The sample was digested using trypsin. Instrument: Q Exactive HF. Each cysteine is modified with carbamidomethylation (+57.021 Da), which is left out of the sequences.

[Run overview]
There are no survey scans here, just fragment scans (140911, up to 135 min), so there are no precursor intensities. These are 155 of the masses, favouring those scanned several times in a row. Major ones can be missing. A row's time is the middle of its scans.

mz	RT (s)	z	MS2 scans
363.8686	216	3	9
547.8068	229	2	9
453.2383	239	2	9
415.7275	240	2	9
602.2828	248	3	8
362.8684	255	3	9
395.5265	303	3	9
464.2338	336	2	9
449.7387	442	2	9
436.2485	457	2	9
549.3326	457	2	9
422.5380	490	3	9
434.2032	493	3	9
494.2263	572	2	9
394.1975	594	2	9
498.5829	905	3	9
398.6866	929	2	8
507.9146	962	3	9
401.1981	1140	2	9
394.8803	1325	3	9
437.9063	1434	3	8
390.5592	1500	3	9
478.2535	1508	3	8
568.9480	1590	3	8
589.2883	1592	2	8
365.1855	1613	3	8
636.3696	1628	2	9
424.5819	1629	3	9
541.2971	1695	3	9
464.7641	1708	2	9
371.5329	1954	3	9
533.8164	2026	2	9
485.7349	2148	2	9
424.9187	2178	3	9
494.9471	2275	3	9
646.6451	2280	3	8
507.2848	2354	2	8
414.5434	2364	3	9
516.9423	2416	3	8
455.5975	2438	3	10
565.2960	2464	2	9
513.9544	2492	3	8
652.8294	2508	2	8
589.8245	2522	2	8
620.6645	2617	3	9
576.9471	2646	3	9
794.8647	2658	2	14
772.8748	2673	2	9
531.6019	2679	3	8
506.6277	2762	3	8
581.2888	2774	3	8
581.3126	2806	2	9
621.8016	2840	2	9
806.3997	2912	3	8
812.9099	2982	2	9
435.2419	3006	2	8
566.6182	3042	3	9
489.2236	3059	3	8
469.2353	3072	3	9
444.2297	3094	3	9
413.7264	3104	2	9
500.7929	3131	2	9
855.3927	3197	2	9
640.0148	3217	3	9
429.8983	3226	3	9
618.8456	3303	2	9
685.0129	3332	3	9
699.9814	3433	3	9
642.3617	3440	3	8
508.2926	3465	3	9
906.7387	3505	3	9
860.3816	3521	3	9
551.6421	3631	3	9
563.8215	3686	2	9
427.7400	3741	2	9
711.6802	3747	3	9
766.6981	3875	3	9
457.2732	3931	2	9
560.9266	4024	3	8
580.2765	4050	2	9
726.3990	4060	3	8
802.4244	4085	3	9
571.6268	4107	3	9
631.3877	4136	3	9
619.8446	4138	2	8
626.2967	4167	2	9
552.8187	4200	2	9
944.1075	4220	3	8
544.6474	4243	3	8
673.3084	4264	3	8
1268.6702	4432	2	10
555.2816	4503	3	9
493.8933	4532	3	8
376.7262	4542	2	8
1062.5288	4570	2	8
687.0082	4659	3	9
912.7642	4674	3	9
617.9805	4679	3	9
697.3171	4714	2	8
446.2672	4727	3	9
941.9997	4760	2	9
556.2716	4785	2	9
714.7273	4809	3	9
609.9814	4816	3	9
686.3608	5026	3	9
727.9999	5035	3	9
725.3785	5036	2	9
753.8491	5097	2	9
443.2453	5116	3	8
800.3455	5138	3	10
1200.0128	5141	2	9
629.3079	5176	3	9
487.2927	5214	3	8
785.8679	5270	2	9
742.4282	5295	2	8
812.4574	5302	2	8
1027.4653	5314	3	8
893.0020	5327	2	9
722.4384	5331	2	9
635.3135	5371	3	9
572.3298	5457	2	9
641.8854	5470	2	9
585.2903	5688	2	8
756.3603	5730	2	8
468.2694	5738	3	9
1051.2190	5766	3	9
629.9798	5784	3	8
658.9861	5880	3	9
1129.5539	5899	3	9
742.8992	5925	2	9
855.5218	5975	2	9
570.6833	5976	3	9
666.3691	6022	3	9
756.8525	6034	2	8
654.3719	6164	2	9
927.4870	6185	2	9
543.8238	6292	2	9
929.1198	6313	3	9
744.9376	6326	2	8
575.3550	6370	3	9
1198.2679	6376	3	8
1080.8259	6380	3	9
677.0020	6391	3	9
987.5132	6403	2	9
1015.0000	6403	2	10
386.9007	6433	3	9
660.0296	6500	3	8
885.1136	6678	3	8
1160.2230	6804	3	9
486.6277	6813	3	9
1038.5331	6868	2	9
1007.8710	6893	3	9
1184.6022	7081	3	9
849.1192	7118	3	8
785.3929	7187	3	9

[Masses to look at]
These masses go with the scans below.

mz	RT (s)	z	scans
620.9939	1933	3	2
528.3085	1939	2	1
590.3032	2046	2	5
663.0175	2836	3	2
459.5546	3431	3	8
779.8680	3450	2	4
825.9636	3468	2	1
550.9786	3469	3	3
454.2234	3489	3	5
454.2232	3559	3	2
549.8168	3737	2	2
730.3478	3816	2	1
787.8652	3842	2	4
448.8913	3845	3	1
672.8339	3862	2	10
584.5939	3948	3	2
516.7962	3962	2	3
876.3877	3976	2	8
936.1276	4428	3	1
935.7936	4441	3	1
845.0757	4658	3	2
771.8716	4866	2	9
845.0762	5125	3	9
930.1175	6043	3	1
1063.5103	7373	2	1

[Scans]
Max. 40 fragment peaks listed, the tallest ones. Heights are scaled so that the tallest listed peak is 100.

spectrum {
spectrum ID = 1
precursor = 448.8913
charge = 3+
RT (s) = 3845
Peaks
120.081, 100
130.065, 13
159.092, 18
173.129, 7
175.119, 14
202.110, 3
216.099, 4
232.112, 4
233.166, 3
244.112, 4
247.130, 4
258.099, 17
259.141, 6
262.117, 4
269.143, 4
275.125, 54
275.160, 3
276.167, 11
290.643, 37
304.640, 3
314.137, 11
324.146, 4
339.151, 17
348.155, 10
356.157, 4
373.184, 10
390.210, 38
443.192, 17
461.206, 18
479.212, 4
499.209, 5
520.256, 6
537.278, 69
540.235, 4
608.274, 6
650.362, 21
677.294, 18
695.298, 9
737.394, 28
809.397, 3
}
Ions assigned:
* 175.119 = y1 +R
* 276.167 = y2 +T
* 390.210 = y3 +N
* 537.278 = y4 +F
* 269.143 = y4++
* 650.362 = y5 +L
* 737.394 = y6 +S
* 275.125 = b2 +HH
* 461.206 = b3 +W
* 608.274 = b4 +F
* 304.640 = b4++
* 695.298 = b5 +S
* 348.155 = b5++
* 259.141 = y2-NH3
* 373.184 = y3-NH3
* 520.256 = y4-NH3
* 443.192 = b3-H2O
* 677.294 = b5-H2O
* 339.151 = b5-H2O++
* 247.130 = a2
* 216.099 = internal NT
* 262.117 = internal FN
* 324.146 = internal HW
* 120.081 = immonium F
* 159.092 = immonium W
Likeliest peptide: HHWFSLFNTR
Chance of being right: 0.99
Other contenders: none found

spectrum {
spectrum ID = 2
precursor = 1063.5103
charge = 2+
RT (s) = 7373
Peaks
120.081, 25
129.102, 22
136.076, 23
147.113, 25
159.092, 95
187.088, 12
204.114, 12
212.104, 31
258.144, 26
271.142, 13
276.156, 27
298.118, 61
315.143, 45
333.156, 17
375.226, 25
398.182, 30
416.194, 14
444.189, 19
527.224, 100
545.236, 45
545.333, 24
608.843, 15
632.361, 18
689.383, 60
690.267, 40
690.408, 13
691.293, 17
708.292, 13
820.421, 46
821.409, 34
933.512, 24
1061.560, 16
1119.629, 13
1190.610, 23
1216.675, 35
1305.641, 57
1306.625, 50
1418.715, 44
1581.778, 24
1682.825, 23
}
Ions assigned:
* 147.113 = y1 +K
* 276.156 = y2 +E
* 375.226 = y3 +V
* 545.333 = y5 +GL
* 632.361 = y6 +S
* 689.383 = y7 +G
* 820.421 = y8 +M
* 933.512 = y9 +L
* 1061.560 = y10 +Q
* 1190.610 = y11 +E
* 1305.641 = y12 +D
* 1418.715 = y13 +I
* 1581.778 = y14 +Y
* 1682.825 = y15 +T
* 444.189 = b3 +(ac)-SWQ
* 545.236 = b4 +T
* 708.292 = b5 +Y
* 129.102 = y1-H2O
* 258.144 = y2-H2O
* 298.118 = b2-H2O
* 527.224 = b4-H2O
* 416.194 = a3
* 315.143 = internal WQ
* 136.076 = immonium Y
* 159.092 = immonium W
Likeliest peptide: (ac)-SWQTYIDEQLMGSGLVEK
Chance of being right: 0.99
Other contenders: none found

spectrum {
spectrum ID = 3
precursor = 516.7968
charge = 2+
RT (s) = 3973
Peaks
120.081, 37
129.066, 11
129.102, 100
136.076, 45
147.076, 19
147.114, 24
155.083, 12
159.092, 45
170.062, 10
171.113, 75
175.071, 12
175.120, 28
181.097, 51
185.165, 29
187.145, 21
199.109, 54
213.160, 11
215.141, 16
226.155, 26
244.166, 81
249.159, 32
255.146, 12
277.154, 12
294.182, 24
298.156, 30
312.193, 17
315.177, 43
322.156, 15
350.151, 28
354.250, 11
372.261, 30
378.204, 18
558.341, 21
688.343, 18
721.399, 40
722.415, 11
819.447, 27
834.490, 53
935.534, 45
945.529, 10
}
Ions assigned:
* 147.114 = y1 +K
* 244.166 = y2 +P
* 372.261 = y3 +K
* 558.341 = y4 +W
* 721.399 = y5 +Y
* 834.490 = y6 +L
* 935.534 = y7 +T
* 199.109 = b2 +PT
* 312.193 = b3 +L
* 129.102 = y1-H2O
* 226.155 = y2-H2O
* 354.250 = y3-H2O
* 181.097 = b2-H2O
* 294.182 = b3-H2O
* 171.113 = a2
* 187.145 = internal TL-CO
* 215.141 = internal TL
* 249.159 = internal LY-CO
* 277.154 = internal LY
* 322.156 = internal YW-CO
* 350.151 = internal YW
* 378.204 = internal TLY
* 136.076 = immonium Y
* 159.092 = immonium W
Likeliest peptide: PTLYWKPK
Chance of being right: 0.99
Other contenders: none found

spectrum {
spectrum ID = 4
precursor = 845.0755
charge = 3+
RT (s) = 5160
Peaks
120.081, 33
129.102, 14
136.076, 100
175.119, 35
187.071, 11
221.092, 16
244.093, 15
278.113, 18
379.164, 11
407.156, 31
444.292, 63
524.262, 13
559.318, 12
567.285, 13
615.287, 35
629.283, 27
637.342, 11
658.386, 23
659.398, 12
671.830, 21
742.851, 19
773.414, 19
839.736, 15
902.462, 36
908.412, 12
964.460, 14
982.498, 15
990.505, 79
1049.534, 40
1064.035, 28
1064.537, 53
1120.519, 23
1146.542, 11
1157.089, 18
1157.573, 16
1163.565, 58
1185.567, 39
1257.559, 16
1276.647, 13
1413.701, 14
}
Ions assigned:
* 175.119 = y1 +R
* 444.292 = y4 +GIV
* 559.318 = y5 +D
* 658.386 = y6 +V
* 773.414 = y7 +D
* 902.462 = y8 +E
* 1049.534 = y9 +F
* 1276.647 = y11 +AR
* 1413.701 = y12 +H
* 990.505 = y17++
* 1064.035 = y18++ +F
* 1157.089 = y20++ +GE
* 1185.567 = y21++ +G
* 221.092 = b2 +YG
* 278.113 = b3 +G
* 407.156 = b4 +E
* 908.412 = b8
* 1120.519 = b10 +PD
* 1257.559 = b11 +H
* 629.283 = b11++
* 742.851 = b13++ +AR
* 187.071 = internal GE
* 244.093 = internal GGE
* 567.285 = internal PTRPD
* 120.081 = immonium F
* 136.076 = immonium Y
* 1064.537 = y18++ isotope
Likeliest peptide: YGGEFPTRPDHARFEDVDGIVR
Chance of being right: 0.75
Other contenders: other 0.25

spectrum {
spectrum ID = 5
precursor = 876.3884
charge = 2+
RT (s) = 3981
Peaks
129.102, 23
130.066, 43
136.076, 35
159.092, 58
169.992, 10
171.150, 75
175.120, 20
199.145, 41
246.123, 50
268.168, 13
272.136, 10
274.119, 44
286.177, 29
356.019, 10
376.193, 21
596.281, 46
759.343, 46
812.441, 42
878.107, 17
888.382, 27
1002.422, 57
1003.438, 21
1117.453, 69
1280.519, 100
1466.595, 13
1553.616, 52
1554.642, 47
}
Ions assigned:
* 175.120 = y1 +R
* 376.193 = y3 +SN
* 596.281 = y5 +GY
* 759.343 = y6 +Y
* 888.382 = y7 +E
* 1002.422 = y8 +N
* 1117.453 = y9 +D
* 1280.519 = y10 +Y
* 1466.595 = y11 +W
* 1553.616 = y12 +S
* 199.145 = b2 +VV
* 286.177 = b3 +S
* 272.136 = y2-NH3
* 268.168 = b3-H2O
* 171.150 = a2
* 246.123 = internal SW-CO
* 274.119 = internal SW
* 136.076 = immonium Y
* 159.092 = immonium W
Likeliest peptide: VVSWYDNEYGYSNR
Chance of being right: 0.99
Other contenders: none found

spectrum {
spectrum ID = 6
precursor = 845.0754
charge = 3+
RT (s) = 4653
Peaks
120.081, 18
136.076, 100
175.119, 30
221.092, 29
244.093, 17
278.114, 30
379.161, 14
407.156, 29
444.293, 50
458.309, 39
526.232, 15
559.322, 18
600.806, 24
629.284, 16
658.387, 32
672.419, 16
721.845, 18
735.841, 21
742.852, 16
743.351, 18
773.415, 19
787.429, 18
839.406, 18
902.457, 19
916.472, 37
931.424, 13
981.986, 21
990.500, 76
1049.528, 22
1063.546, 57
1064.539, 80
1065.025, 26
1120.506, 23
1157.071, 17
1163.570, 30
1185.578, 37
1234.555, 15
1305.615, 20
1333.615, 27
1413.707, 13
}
Ions assigned:
* 175.119 = y1 +R
* 444.293 = y4 +GIV
* 559.322 = y5 +D
* 658.387 = y6 +V
* 773.415 = y7 +D
* 902.457 = y8 +E
* 1049.528 = y9 +F
* 990.500 = y17++
* 1157.071 = y20++ +GEF
* 1185.578 = y21++ +G
* 221.092 = b2 +YG
* 278.114 = b3 +G
* 407.156 = b4 +E
* 1120.506 = b10
* 629.284 = b11++ +H
* 742.852 = b13++ +AR
* 981.986 = y17-NH3++
* 379.161 = a4
* 839.406 = p-NH3+++
* 244.093 = internal GGE
* 120.081 = immonium F
* 136.076 = immonium Y
* 743.351 = b13++ isotope
Likeliest peptide: YGGEFPTRPDHARFEDVDGIVR
Chance of being right: 0.75
Other contenders: other 0.25

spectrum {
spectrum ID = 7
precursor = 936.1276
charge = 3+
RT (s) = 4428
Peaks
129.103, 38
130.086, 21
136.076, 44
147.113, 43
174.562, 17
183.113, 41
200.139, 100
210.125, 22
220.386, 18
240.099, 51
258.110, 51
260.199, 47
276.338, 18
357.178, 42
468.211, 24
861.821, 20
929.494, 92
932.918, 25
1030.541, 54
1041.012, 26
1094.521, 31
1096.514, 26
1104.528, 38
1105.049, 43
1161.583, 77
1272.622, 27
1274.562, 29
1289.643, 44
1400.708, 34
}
Ions assigned:
* 147.113 = y1 +K
* 260.199 = y2 +I
* 929.494 = y8
* 1030.541 = y9 +T
* 1161.583 = y10 +M
* 1289.643 = y11 +Q
* 1104.528 = y19++
* 357.178 = b3 +QVE
* 129.103 = y1-H2O
* 130.086 = y1-NH3
* 1272.622 = y11-NH3
* 210.125 = b2-H2O
* 468.211 = b4-NH3
* 1094.521 = b10-H2O
* 200.139 = a2
* 240.099 = internal EQ-H2O
* 258.110 = internal EQ
* 136.076 = immonium Y
Likeliest peptide: QVEQLEGQAEYLQQMTPEKADEIK as its M+1 isotope
Chance of being right: 0.90
Other contenders: none found

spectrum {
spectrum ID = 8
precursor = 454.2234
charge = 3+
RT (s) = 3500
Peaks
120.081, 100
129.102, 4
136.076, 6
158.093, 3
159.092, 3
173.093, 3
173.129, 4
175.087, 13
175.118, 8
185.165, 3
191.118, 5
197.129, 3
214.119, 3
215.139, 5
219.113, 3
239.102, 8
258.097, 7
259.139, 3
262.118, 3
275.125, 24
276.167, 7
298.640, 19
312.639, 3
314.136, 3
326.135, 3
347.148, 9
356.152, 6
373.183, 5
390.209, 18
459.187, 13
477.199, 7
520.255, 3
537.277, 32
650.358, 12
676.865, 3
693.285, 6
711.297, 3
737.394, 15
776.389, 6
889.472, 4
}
Against scan 1, the neutral mass is about 16.00 Da heavier. The peaks in common include scan 1's b2, y1, y2, y3, y4, y5 and y6. Shifted by that mass, divided by the ion's charge: that scan's b3 to 477.199, b4++ to 312.639, b5 to 711.297, b5++ to 356.152.
Ions assigned:
* 175.118 = y1 +R
* 276.167 = y2 +T
* 390.209 = y3 +N
* 537.277 = y4 +F
* 650.358 = y5 +L
* 737.394 = y6 +S
* 275.125 = b2 +HH
* 477.199 = b3 +W(ox)
* 239.102 = b3++
* 312.639 = b4++ +F
* 711.297 = b5 +S
* 356.152 = b5++
* 158.093 = y1-NH3
* 259.139 = y2-NH3
* 373.183 = y3-NH3
* 520.255 = y4-NH3
* 459.187 = b3-H2O
* 693.285 = b5-H2O
* 347.148 = b5-H2O++
* 262.118 = internal FN
* 120.081 = immonium F
* 159.092 = immonium W
Likeliest peptide: HHW(ox)FSLFNTR
Chance of being right: 0.90
Other contenders: none found

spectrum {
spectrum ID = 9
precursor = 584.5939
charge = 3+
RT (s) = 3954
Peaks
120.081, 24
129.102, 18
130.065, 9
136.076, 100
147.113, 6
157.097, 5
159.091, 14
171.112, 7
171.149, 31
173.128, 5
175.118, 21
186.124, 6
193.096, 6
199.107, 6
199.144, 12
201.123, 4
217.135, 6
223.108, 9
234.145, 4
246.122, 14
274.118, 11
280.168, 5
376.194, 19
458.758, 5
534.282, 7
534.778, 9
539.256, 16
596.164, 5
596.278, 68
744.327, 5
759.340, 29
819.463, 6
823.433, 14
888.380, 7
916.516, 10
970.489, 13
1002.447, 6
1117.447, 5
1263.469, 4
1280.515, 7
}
Same neutral mass as scan 5, at another charge and at about the same time. Recurring here: that scan's b2, y1, y3, y5, y6, y7, y9 and y10.
Ions assigned:
* 175.118 = y1 +R
* 376.194 = y3 +SN
* 539.256 = y4 +Y
* 596.278 = y5 +G
* 759.340 = y6 +Y
* 888.380 = y7 +E
* 1117.447 = y9 +DN
* 1280.515 = y10 +Y
* 199.144 = b2 +VV
* 171.149 = a2
* 246.122 = internal SW-CO
* 274.118 = internal SW
* 136.076 = immonium Y
* 159.091 = immonium W
Likeliest peptide: VVSWYDNEYGYSNR
Chance of being right: 0.99
Other contenders: none found

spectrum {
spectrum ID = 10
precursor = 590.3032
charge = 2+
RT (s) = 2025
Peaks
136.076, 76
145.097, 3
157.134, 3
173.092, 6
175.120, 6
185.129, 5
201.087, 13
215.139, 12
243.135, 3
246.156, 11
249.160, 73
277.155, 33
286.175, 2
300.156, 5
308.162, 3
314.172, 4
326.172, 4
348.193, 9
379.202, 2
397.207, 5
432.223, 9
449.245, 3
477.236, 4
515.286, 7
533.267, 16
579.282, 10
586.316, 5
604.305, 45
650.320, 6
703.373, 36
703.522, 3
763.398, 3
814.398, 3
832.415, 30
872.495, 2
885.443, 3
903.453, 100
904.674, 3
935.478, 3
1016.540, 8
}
Ions assigned: -
Likeliest peptide: no reliable match

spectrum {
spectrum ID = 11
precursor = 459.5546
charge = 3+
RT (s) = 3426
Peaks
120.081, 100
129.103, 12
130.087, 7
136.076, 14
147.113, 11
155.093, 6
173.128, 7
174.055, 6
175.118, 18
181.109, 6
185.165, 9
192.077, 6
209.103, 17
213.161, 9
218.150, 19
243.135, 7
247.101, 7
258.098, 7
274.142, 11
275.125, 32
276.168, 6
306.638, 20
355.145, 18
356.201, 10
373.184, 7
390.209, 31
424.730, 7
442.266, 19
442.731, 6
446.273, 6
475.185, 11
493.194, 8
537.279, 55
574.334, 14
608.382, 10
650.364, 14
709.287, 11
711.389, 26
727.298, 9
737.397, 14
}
Against scan 1, this peptide measures about 31.99 Da heavier. Recurring here: scan 1's b2, y1, y2, y3, y4, y5 and y6. Shifted by that mass: that scan's b3 to 493.194, b5 to 727.298.
Ions assigned:
* 175.118 = y1 +R
* 276.168 = y2 +T
* 390.209 = y3 +N
* 537.279 = y4 +F
* 650.364 = y5 +L
* 737.397 = y6 +S
* 442.731 = y7++ +F
* 275.125 = b2 +HH
* 493.194 = b3 +W(diox)
* 247.101 = b3++
* 727.298 = b5 +FS
* 373.184 = y3-NH3
* 475.185 = b3-H2O
* 709.287 = b5-H2O
* 355.145 = b5-H2O++
* 120.081 = immonium F
Likeliest peptide: HHW(diox)FSLFNTR
Chance of being right: 0.90
Other contenders: none found

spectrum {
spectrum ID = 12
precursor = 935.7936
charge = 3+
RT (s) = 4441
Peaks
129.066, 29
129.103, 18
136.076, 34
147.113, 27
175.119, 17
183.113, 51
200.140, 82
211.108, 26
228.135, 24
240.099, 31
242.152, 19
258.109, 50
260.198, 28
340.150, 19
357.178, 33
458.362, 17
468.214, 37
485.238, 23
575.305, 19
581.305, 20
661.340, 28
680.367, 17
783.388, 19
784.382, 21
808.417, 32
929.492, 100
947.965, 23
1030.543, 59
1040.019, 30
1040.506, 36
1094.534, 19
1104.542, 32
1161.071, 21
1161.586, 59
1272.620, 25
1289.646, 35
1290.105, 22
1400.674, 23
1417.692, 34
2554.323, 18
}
Ions assigned:
* 147.113 = y1 +K
* 260.198 = y2 +I
* 575.305 = y5 +ADE
* 929.492 = y8 +PEK
* 1030.543 = y9 +T
* 1161.586 = y10 +M
* 581.305 = y10++
* 1289.646 = y11 +Q
* 1417.692 = y12 +Q
* 1040.019 = y18++
* 1104.542 = y19++ +E
* 1161.071 = y20++ +L
* 228.135 = b2 +QV
* 357.178 = b3 +E
* 485.238 = b4 +Q
* 784.382 = b7 +LEG
* 129.103 = y1-H2O
* 1272.620 = y11-NH3
* 1400.674 = y12-NH3
* 211.108 = b2-NH3
* 340.150 = b3-NH3
* 468.214 = b4-NH3
* 200.140 = a2
* 240.099 = internal EQ-H2O
* 242.152 = internal QL
* 258.109 = internal EQ
* 136.076 = immonium Y
Likeliest peptide: QVEQLEGQAEYLQQMTPEKADEIK
Chance of being right: 0.99
Other contenders: none found

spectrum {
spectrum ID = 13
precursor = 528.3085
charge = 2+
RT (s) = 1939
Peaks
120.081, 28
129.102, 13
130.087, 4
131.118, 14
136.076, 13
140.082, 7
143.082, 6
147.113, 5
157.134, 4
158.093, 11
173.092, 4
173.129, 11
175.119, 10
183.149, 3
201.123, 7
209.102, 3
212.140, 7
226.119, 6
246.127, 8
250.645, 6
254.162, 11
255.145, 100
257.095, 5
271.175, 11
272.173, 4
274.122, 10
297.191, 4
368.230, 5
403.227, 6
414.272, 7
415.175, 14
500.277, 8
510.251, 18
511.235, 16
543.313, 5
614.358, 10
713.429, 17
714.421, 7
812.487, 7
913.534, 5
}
Ions assigned: -
Likeliest peptide: no confident match

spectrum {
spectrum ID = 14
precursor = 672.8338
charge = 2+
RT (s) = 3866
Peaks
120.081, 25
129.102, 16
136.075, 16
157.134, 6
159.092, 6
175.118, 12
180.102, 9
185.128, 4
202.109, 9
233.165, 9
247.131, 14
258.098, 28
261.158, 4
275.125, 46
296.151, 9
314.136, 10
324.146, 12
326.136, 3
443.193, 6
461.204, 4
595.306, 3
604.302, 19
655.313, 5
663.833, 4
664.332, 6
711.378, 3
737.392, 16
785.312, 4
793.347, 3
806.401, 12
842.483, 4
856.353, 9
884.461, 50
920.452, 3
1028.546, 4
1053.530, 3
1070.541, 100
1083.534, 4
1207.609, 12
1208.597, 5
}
The same neutral mass as scan 1, at another charge and at about the same time. Shared peaks include that scan's b2, b3, y1 and y6.
Ions assigned:
* 175.118 = y1 +R
* 737.392 = y6
* 884.461 = y7 +F
* 1070.541 = y8 +W
* 1207.609 = y9 +H
* 604.302 = y9++
* 275.125 = b2 +HH
* 461.204 = b3 +W
* 443.193 = b3-H2O
* 247.131 = a2
* 663.833 = p-H2O++
* 233.165 = internal LF-CO
* 261.158 = internal LF
* 296.151 = internal HW-CO
* 324.146 = internal HW
* 120.081 = immonium F
* 159.092 = immonium W
* 664.332 = p-H2O++ isotope
Likeliest peptide: HHWFSLFNTR
Chance of being right: 0.99
Other contenders: none found

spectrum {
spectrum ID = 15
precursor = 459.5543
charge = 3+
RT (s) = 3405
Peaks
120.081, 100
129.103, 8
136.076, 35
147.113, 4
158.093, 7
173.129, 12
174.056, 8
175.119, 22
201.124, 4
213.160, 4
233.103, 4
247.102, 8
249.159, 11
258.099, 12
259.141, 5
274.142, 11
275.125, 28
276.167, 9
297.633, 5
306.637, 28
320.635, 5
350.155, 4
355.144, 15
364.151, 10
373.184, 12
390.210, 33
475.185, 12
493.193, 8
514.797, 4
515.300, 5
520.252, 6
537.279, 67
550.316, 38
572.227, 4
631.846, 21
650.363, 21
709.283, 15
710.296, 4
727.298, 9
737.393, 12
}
Same precursor as scan 11 and at about the same time. Shared peaks include that scan's b3++, b5, y1, y2, y3, y4, y5 and y6.
Ions assigned:
* 175.119 = y1 +R
* 276.167 = y2 +T
* 390.210 = y3 +N
* 537.279 = y4 +F
* 650.363 = y5 +L
* 737.393 = y6 +S
* 275.125 = b2 +HH
* 493.193 = b3 +W(diox)
* 247.102 = b3++
* 320.635 = b4++ +F
* 727.298 = b5 +S
* 364.151 = b5++
* 158.093 = y1-NH3
* 259.141 = y2-NH3
* 373.184 = y3-NH3
* 520.252 = y4-NH3
* 475.185 = b3-H2O
* 709.283 = b5-H2O
* 355.144 = b5-H2O++
* 173.129 = internal SL-CO
* 201.124 = internal SL
* 120.081 = immonium F
Likeliest peptide: HHW(diox)FSLFNTR
Chance of being right: 0.90
Other contenders: none found

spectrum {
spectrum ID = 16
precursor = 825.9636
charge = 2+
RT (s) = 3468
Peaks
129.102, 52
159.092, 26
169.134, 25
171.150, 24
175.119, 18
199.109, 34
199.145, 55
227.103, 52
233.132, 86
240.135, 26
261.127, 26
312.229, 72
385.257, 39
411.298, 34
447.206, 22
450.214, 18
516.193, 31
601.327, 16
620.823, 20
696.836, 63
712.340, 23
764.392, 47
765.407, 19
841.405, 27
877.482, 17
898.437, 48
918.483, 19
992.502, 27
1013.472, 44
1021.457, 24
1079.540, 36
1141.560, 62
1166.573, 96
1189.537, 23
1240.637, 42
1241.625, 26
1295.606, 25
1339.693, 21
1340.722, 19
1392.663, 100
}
Ions assigned:
* 175.119 = y1 +R
* 898.437 = y8
* 1013.472 = y9 +D
* 1141.560 = y10 +K
* 1240.637 = y11 +V
* 620.823 = y11++
* 1339.693 = y12 +V
* 199.145 = b2 +VV
* 312.229 = b3 +I
* 411.298 = b4 +V
* 171.150 = a2
Likeliest peptide: VVIVVKDGPGFYTTR
Chance of being right: 0.99
Other contenders: none found

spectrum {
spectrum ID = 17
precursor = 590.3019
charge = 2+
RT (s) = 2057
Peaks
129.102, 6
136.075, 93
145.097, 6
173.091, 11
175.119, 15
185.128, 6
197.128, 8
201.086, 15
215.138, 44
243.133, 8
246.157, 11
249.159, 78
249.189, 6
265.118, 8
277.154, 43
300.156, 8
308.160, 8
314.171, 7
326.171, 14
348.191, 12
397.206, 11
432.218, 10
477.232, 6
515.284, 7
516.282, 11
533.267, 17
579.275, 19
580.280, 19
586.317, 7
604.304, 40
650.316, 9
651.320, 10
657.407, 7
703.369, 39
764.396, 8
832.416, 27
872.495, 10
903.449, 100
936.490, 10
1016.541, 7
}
Ions assigned: -
Likeliest peptide: unknown

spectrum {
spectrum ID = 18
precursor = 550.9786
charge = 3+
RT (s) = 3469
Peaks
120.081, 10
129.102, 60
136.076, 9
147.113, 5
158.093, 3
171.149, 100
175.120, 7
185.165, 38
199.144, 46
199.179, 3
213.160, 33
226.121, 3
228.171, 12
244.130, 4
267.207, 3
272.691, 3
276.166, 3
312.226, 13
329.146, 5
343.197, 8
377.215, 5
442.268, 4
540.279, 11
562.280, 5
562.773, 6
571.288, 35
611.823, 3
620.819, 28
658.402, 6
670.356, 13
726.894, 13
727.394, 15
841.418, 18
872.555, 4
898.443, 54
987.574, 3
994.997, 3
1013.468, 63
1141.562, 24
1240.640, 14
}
Same neutral mass as scan 16, at another charge and at about the same time. Recurring here: that scan's b2, b3, y1, y8, y9, y10, y11 and y11++.
Ions assigned:
* 175.120 = y1 +R
* 276.166 = y2 +T
* 377.215 = y3 +T
* 540.279 = y4 +Y
* 841.418 = y7 +PGF
* 898.443 = y8 +G
* 1013.468 = y9 +D
* 1141.562 = y10 +K
* 571.288 = y10++
* 1240.640 = y11 +V
* 620.819 = y11++
* 670.356 = y12++ +V
* 726.894 = y13++ +I
* 199.144 = b2 +VV
* 312.226 = b3 +I
* 158.093 = y1-NH3
* 562.280 = y10-H2O++
* 562.773 = y10-NH3++
* 611.823 = y11-H2O++
* 171.149 = a2
* 185.165 = internal VI-CO
* 213.160 = internal VI
* 228.171 = internal VK
* 244.130 = internal KD
* 343.197 = internal VKD
* 442.268 = internal VVKD
* 120.081 = immonium F
* 136.076 = immonium Y
* 727.394 = y13++ isotope
Likeliest peptide: VVIVVKDGPGFYTTR
Chance of being right: 0.99
Other contenders: none found

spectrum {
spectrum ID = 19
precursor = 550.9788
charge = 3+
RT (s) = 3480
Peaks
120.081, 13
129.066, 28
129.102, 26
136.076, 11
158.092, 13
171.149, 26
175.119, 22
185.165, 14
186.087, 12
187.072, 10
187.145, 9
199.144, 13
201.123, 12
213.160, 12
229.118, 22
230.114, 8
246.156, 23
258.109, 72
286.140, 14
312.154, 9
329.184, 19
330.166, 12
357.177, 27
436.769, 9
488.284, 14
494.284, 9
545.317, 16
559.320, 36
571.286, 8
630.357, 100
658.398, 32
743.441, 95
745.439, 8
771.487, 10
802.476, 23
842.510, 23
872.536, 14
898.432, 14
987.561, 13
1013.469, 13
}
The same precursor as scan 18 and at about the same time. Shared peaks include that scan's b2, y1, y8, y9 and y10++.
Ions assigned:
* 175.119 = y1 +R
* 898.432 = y8
* 1013.469 = y9 +D
* 571.286 = y10++ +K
* 199.144 = b2 +VV
* 158.092 = y1-NH3
* 171.149 = a2
* 120.081 = immonium F
* 136.076 = immonium Y
Likeliest peptide: VVIVVKDGPGFYTTR
Chance of being right: 0.90
Other contenders: none found

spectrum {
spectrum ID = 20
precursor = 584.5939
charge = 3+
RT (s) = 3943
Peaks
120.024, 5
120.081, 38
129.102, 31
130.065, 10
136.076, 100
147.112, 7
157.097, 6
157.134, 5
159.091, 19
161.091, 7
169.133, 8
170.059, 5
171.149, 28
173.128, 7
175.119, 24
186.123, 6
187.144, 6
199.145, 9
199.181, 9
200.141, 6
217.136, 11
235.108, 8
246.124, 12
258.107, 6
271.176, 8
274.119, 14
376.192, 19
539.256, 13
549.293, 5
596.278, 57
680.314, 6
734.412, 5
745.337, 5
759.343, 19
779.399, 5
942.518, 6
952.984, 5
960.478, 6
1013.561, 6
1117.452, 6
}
Same precursor as scan 9 and at about the same time. Recurring here: scan 9's b2, y1, y3, y4, y5, y6 and y9.
Ions assigned:
* 175.119 = y1 +R
* 376.192 = y3 +SN
* 539.256 = y4 +Y
* 596.278 = y5 +G
* 759.343 = y6 +Y
* 1117.452 = y9 +DNE
* 199.145 = b2 +VV
* 171.149 = a2
* 246.124 = internal SW-CO
* 274.119 = internal SW
* 136.076 = immonium Y
* 159.091 = immonium W
Likeliest peptide: VVSWYDNEYGYSNR
Chance of being right: 0.99
Other contenders: none found

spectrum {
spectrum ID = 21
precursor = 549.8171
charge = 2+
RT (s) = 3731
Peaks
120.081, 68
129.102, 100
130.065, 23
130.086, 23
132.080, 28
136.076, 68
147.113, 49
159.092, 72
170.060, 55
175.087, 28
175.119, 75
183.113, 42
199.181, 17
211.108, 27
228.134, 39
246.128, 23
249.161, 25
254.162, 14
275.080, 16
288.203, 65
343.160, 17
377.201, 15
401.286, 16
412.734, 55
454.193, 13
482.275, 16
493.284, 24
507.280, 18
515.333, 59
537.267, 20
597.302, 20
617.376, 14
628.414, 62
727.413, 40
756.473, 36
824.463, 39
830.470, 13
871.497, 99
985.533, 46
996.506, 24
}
Ions assigned:
* 175.119 = y1 +R
* 288.203 = y2 +L
* 401.286 = y3 +L
* 515.333 = y4 +N
* 628.414 = y5 +L
* 756.473 = y6 +Q
* 871.497 = y7 +D
* 985.533 = y8 +N
* 228.134 = b2 +LN
* 343.160 = b3 +D
* 211.108 = b2-NH3
* 454.193 = b4-NH3
Likeliest peptide: LNDQLNLLR
Chance of being right: 0.99
Other contenders: none found

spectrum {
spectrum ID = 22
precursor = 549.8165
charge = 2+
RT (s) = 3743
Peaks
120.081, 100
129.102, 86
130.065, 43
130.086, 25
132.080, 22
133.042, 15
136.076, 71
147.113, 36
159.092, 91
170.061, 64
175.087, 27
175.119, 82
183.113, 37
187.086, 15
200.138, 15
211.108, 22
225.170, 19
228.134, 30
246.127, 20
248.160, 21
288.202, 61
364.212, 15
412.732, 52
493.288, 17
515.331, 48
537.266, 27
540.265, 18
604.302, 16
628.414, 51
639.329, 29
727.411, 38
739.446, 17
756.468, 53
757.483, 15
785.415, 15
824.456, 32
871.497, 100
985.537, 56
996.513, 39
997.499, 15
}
Same precursor as scan 21 and at about the same time. The peaks in common include that scan's b2, y1, y2, y4, y5, y6, y7 and y8.
Ions assigned:
* 175.119 = y1 +R
* 288.202 = y2 +L
* 515.331 = y4 +NL
* 628.414 = y5 +L
* 756.468 = y6 +Q
* 871.497 = y7 +D
* 985.537 = y8 +N
* 228.134 = b2 +LN
* 739.446 = y6-NH3
* 211.108 = b2-NH3
* 200.138 = a2
Likeliest peptide: LNDQLNLLR
Chance of being right: 0.99
Other contenders: none found

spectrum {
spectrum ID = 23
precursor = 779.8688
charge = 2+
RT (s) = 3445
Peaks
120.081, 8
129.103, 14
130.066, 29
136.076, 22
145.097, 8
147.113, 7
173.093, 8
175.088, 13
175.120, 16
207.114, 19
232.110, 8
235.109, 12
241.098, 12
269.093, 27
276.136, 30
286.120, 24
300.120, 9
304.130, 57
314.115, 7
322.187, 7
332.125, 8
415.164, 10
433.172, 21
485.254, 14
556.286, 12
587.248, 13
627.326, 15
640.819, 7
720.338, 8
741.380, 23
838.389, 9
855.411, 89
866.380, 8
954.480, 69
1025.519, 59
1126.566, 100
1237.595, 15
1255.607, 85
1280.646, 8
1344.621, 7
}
Ions assigned:
* 175.120 = y1 +R
* 322.187 = y2 +F
* 485.254 = y3 +Y
* 556.286 = y4 +A
* 627.326 = y5 +A
* 855.411 = y7 +NN
* 954.480 = y8 +V
* 1025.519 = y9 +A
* 1126.566 = y10 +T
* 1255.607 = y11 +E
* 304.130 = b2 +TW(ox)
* 433.172 = b3 +E
* 838.389 = y7-NH3
* 1237.595 = y11-H2O
* 720.338 = y12-H2O++
* 286.120 = b2-H2O
* 415.164 = b3-H2O
* 587.248 = b5-H2O
* 276.136 = a2
* 145.097 = internal TA-CO
* 173.093 = internal TA
* 207.114 = internal AY-CO
* 235.109 = internal AY
* 314.115 = internal W(ox)E-H2O
* 332.125 = internal W(ox)E
* 120.081 = immonium F
* 136.076 = immonium Y
Likeliest peptide: TW(ox)ETAVNNAAYFR
Chance of being right: 0.75
Other contenders: other 0.25

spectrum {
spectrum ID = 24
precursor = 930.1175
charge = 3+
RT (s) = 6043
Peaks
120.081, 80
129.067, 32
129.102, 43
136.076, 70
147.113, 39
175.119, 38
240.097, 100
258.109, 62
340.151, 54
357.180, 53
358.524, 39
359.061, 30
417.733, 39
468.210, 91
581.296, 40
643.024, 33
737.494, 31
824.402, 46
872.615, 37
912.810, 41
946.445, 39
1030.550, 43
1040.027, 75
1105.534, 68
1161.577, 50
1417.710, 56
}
Relative to scan 12, this peptide measures about 17.03 Da lighter. Shared peaks include that scan's y1, y9, y10, y12 and y18++. Moved by the same mass: that scan's b3 to 340.151, b4 to 468.210.
Ions assigned:
* 147.113 = y1 +K
* 1030.550 = y9
* 1161.577 = y10 +M
* 1417.710 = y12 +QQ
* 1040.027 = y18++
* 340.151 = b3 +(pyro)-QVE
* 468.210 = b4 +Q
* 581.296 = b5 +L
* 129.102 = y1-H2O
* 357.180 = internal VEQ
* 136.076 = immonium Y
Likeliest peptide: (pyro)-QVEQLEGQAEYLQQMTPEKADEIK
Chance of being right: 0.90
Other contenders: none found

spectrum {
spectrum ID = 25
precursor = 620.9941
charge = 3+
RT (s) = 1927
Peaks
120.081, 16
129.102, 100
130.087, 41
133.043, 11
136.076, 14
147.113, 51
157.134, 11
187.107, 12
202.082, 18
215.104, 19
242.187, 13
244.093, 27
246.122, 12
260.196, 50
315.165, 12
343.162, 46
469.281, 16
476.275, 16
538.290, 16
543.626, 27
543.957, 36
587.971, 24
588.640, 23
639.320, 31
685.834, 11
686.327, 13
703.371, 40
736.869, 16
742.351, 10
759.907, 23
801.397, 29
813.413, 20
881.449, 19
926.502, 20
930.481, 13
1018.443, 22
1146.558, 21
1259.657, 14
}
Ions assigned:
* 147.113 = y1 +K
* 260.196 = y2 +L
* 476.275 = y4 +SE
* 538.290 = y9++
* 639.320 = y11++ +SD
* 703.371 = y12++ +K
* 759.907 = y13++ +L
* 881.449 = y15++ +DQ
* 587.971 = y15+++
* 215.104 = b2 +VD
* 343.162 = b3 +Q
* 736.869 = b13++
* 801.397 = b14++ +E
* 129.102 = y1-H2O
* 130.087 = y1-NH3
* 242.187 = y2-H2O
* 930.481 = y8-NH3
* 187.107 = a2
* 315.165 = a3
* 244.093 = internal DQ
Likeliest peptide: VDQLKSDQSRLDSELK
Chance of being right: 0.99
Other contenders: none found

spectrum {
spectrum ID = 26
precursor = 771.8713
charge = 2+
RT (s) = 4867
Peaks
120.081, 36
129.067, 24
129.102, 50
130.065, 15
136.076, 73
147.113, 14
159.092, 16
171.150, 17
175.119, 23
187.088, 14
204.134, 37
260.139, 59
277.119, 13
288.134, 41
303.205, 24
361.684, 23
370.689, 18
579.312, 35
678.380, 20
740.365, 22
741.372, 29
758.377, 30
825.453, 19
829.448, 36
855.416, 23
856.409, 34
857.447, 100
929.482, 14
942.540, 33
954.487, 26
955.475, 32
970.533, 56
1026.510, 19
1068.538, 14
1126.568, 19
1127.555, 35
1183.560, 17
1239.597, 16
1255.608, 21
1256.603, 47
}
Ions assigned:
* 175.119 = y1 +R
* 741.372 = y6
* 855.416 = y7 +N
* 954.487 = y8 +V
* 1126.568 = y10 +TA
* 1255.608 = y11 +E
* 288.134 = b2 +TW
* 260.139 = a2
* 120.081 = immonium F
* 136.076 = immonium Y
* 159.092 = immonium W
Likeliest peptide: TWETAVNNAAYFR
Chance of being right: 0.99
Other contenders: none found

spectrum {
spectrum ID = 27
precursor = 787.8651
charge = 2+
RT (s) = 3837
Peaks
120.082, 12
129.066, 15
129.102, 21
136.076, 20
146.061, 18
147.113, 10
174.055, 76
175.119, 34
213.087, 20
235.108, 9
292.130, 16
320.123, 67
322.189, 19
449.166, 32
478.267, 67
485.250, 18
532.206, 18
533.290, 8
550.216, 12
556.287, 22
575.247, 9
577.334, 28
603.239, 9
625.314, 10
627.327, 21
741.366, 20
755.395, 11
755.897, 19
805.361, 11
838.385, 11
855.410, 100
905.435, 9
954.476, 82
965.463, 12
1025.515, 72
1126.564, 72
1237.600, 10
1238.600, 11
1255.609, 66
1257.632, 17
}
Relative to scan 26, the neutral mass is about 31.99 Da heavier. Shared peaks include scan 26's y1, y6, y7, y8, y10 and y11. Shifted by that mass: that scan's b2 to 320.123.
Ions assigned:
* 175.119 = y1 +R
* 322.189 = y2 +F
* 485.250 = y3 +Y
* 556.287 = y4 +A
* 627.327 = y5 +A
* 741.366 = y6 +N
* 855.410 = y7 +N
* 954.476 = y8 +V
* 1025.515 = y9 +A
* 1126.564 = y10 +T
* 1255.609 = y11 +E
* 320.123 = b2 +TW(diox)
* 449.166 = b3 +E
* 550.216 = b4 +T
* 838.385 = y7-NH3
* 1237.600 = y11-H2O
* 532.206 = b4-H2O
* 603.239 = b5-H2O
* 292.130 = a2
* 235.108 = internal AY
* 120.082 = immonium F
* 136.076 = immonium Y
* 1238.600 = y11-H2O isotope
Likeliest peptide: TW(diox)ETAVNNAAYFR
Chance of being right: 0.90
Other contenders: none found

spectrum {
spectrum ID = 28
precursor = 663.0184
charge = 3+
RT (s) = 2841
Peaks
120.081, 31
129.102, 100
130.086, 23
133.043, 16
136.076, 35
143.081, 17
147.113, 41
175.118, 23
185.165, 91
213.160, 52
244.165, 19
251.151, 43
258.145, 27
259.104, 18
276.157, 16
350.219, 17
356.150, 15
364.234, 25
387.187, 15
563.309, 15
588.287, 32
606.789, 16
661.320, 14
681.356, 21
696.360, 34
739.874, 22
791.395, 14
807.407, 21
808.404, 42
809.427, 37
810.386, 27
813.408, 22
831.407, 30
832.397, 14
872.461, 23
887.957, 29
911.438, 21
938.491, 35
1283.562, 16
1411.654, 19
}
Ions assigned:
* 147.113 = y1 +K
* 276.157 = y2 +E
* 681.356 = y5 +YIE
* 810.386 = y6 +E
* 911.438 = y7 +T
* 1283.562 = y10 +EDQ
* 1411.654 = y11 +K
* 831.407 = y13++ +HL
* 887.957 = y14++ +L
* 213.160 = b2 +IV
* 129.102 = y1-H2O
* 130.086 = y1-NH3
* 258.145 = y2-H2O
* 387.187 = y3-H2O
* 185.165 = a2
* 251.151 = internal LH
* 350.219 = internal VLH
* 364.234 = internal LHL
* 136.076 = immonium Y
Likeliest peptide: IVLHLKEDQTEYIEEK
Chance of being right: 0.99
Other contenders: none found

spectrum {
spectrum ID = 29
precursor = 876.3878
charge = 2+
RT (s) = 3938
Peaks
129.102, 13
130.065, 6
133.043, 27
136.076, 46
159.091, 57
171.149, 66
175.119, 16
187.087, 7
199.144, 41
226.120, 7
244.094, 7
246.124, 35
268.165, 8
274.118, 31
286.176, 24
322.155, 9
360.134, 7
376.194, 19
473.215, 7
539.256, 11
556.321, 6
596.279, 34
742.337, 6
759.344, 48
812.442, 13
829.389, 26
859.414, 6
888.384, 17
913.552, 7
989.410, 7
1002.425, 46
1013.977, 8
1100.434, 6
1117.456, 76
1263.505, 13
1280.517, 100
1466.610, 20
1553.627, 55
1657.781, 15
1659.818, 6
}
The same neutral mass as scan 9, in a different charge state and at about the same time. Shared peaks include that scan's y1, y3, y4, y5, y6, y7, y9 and y10.
Ions assigned:
* 175.119 = y1 +R
* 376.194 = y3 +SN
* 539.256 = y4 +Y
* 596.279 = y5 +G
* 759.344 = y6 +Y
* 888.384 = y7 +E
* 1002.425 = y8 +N
* 1117.456 = y9 +D
* 1280.517 = y10 +Y
* 1466.610 = y11 +W
* 1553.627 = y12 +S
* 199.144 = b2 +VV
* 286.176 = b3 +S
* 1100.434 = y9-NH3
* 268.165 = b3-H2O
* 171.149 = a2
* 244.094 = internal NE
* 246.124 = internal SW-CO
* 274.118 = internal SW
* 136.076 = immonium Y
* 159.091 = immonium W
Likeliest peptide: VVSWYDNEYGYSNR
Chance of being right: 0.99
Other contenders: none found

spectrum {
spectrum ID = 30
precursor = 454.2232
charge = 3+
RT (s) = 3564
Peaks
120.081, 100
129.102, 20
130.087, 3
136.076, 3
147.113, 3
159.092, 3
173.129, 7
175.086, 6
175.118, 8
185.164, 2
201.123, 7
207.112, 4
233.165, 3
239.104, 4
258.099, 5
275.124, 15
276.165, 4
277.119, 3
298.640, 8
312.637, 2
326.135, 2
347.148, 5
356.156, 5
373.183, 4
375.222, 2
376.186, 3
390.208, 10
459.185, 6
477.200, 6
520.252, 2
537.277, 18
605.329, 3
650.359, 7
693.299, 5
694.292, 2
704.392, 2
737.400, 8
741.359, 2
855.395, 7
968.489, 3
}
Same precursor as scan 8. Shared peaks include that scan's b4++, b5++, y1, y2, y3, y4, y5 and y6.
Ions assigned:
* 175.118 = y1 +R
* 276.165 = y2 +T
* 390.208 = y3 +N
* 537.277 = y4 +F
* 650.359 = y5 +L
* 737.400 = y6 +S
* 275.124 = b2 +HH
* 477.200 = b3 +W(ox)
* 239.104 = b3++
* 312.637 = b4++ +F
* 356.156 = b5++ +S
* 373.183 = y3-NH3
* 520.252 = y4-NH3
* 459.185 = b3-H2O
* 347.148 = b5-H2O++
* 173.129 = internal SL-CO
* 201.123 = internal SL
* 120.081 = immonium F
* 159.092 = immonium W
Likeliest peptide: HHW(ox)FSLFNTR
Chance of being right: 0.75
Other contenders: other 0.25

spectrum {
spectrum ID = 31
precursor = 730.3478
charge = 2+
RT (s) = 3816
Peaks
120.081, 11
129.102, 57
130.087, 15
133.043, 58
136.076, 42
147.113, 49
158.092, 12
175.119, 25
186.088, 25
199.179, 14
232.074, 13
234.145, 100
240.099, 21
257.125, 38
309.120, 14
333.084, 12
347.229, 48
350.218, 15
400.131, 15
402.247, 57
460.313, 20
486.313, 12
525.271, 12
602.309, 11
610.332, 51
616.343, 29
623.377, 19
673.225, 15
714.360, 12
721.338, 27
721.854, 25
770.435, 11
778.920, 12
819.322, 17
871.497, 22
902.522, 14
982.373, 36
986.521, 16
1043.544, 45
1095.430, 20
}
Ions assigned:
* 147.113 = y1 +K
* 234.145 = y2 +S
* 347.229 = y3 +I
* 460.313 = y4 +I
* 623.377 = y5 +Y
* 871.497 = y7 +TF
* 986.521 = y8 +D
* 1043.544 = y9 +G
* 186.088 = b2 +QG
* 257.125 = b3 +A
* 129.102 = y1-H2O
* 130.087 = y1-NH3
* 240.099 = b3-NH3
* 400.131 = b4-NH3
* 673.225 = b7-NH3
* 982.373 = b9-H2O
* 158.092 = a2
* 721.338 = p-H2O++
* 232.074 = internal AC
* 333.084 = internal CGD
* 525.271 = internal TFYI
* 120.081 = immonium F
* 133.043 = immonium C(cam)
* 136.076 = immonium Y
Likeliest peptide: QGACGDTFYIISK
Chance of being right: 0.99
Other contenders: none found

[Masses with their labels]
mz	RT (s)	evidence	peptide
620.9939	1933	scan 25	VDQLKSDQSRLDSELK
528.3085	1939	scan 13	no label
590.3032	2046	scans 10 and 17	no label
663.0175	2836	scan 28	IVLHLKEDQTEYIEEK
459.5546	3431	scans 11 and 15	HHW(diox)FSLFNTR
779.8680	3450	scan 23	TW(ox)ETAVNNAAYFR (uncertain)
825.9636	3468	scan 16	VVIVVKDGPGFYTTR
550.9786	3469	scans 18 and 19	VVIVVKDGPGFYTTR
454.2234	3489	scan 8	HHW(ox)FSLFNTR
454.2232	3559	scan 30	HHW(ox)FSLFNTR (uncertain)
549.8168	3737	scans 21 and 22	LNDQLNLLR
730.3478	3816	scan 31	QGACGDTFYIISK
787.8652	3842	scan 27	TW(diox)ETAVNNAAYFR
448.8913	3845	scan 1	HHWFSLFNTR
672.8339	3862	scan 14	HHWFSLFNTR
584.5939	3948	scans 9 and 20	VVSWYDNEYGYSNR
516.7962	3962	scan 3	PTLYWKPK
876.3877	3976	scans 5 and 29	VVSWYDNEYGYSNR
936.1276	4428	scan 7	QVEQLEGQAEYLQQMTPEKADEIK as its M+1 isotope
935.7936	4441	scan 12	QVEQLEGQAEYLQQMTPEKADEIK
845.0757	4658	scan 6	YGGEFPTRPDHARFEDVDGIVR (uncertain)
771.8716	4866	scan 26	TWETAVNNAAYFR
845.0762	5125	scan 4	YGGEFPTRPDHARFEDVDGIVR (uncertain)
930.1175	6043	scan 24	(pyro)-QVEQLEGQAEYLQQMTPEKADEIK
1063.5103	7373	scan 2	(ac)-SWQTYIDEQLMGSGLVEK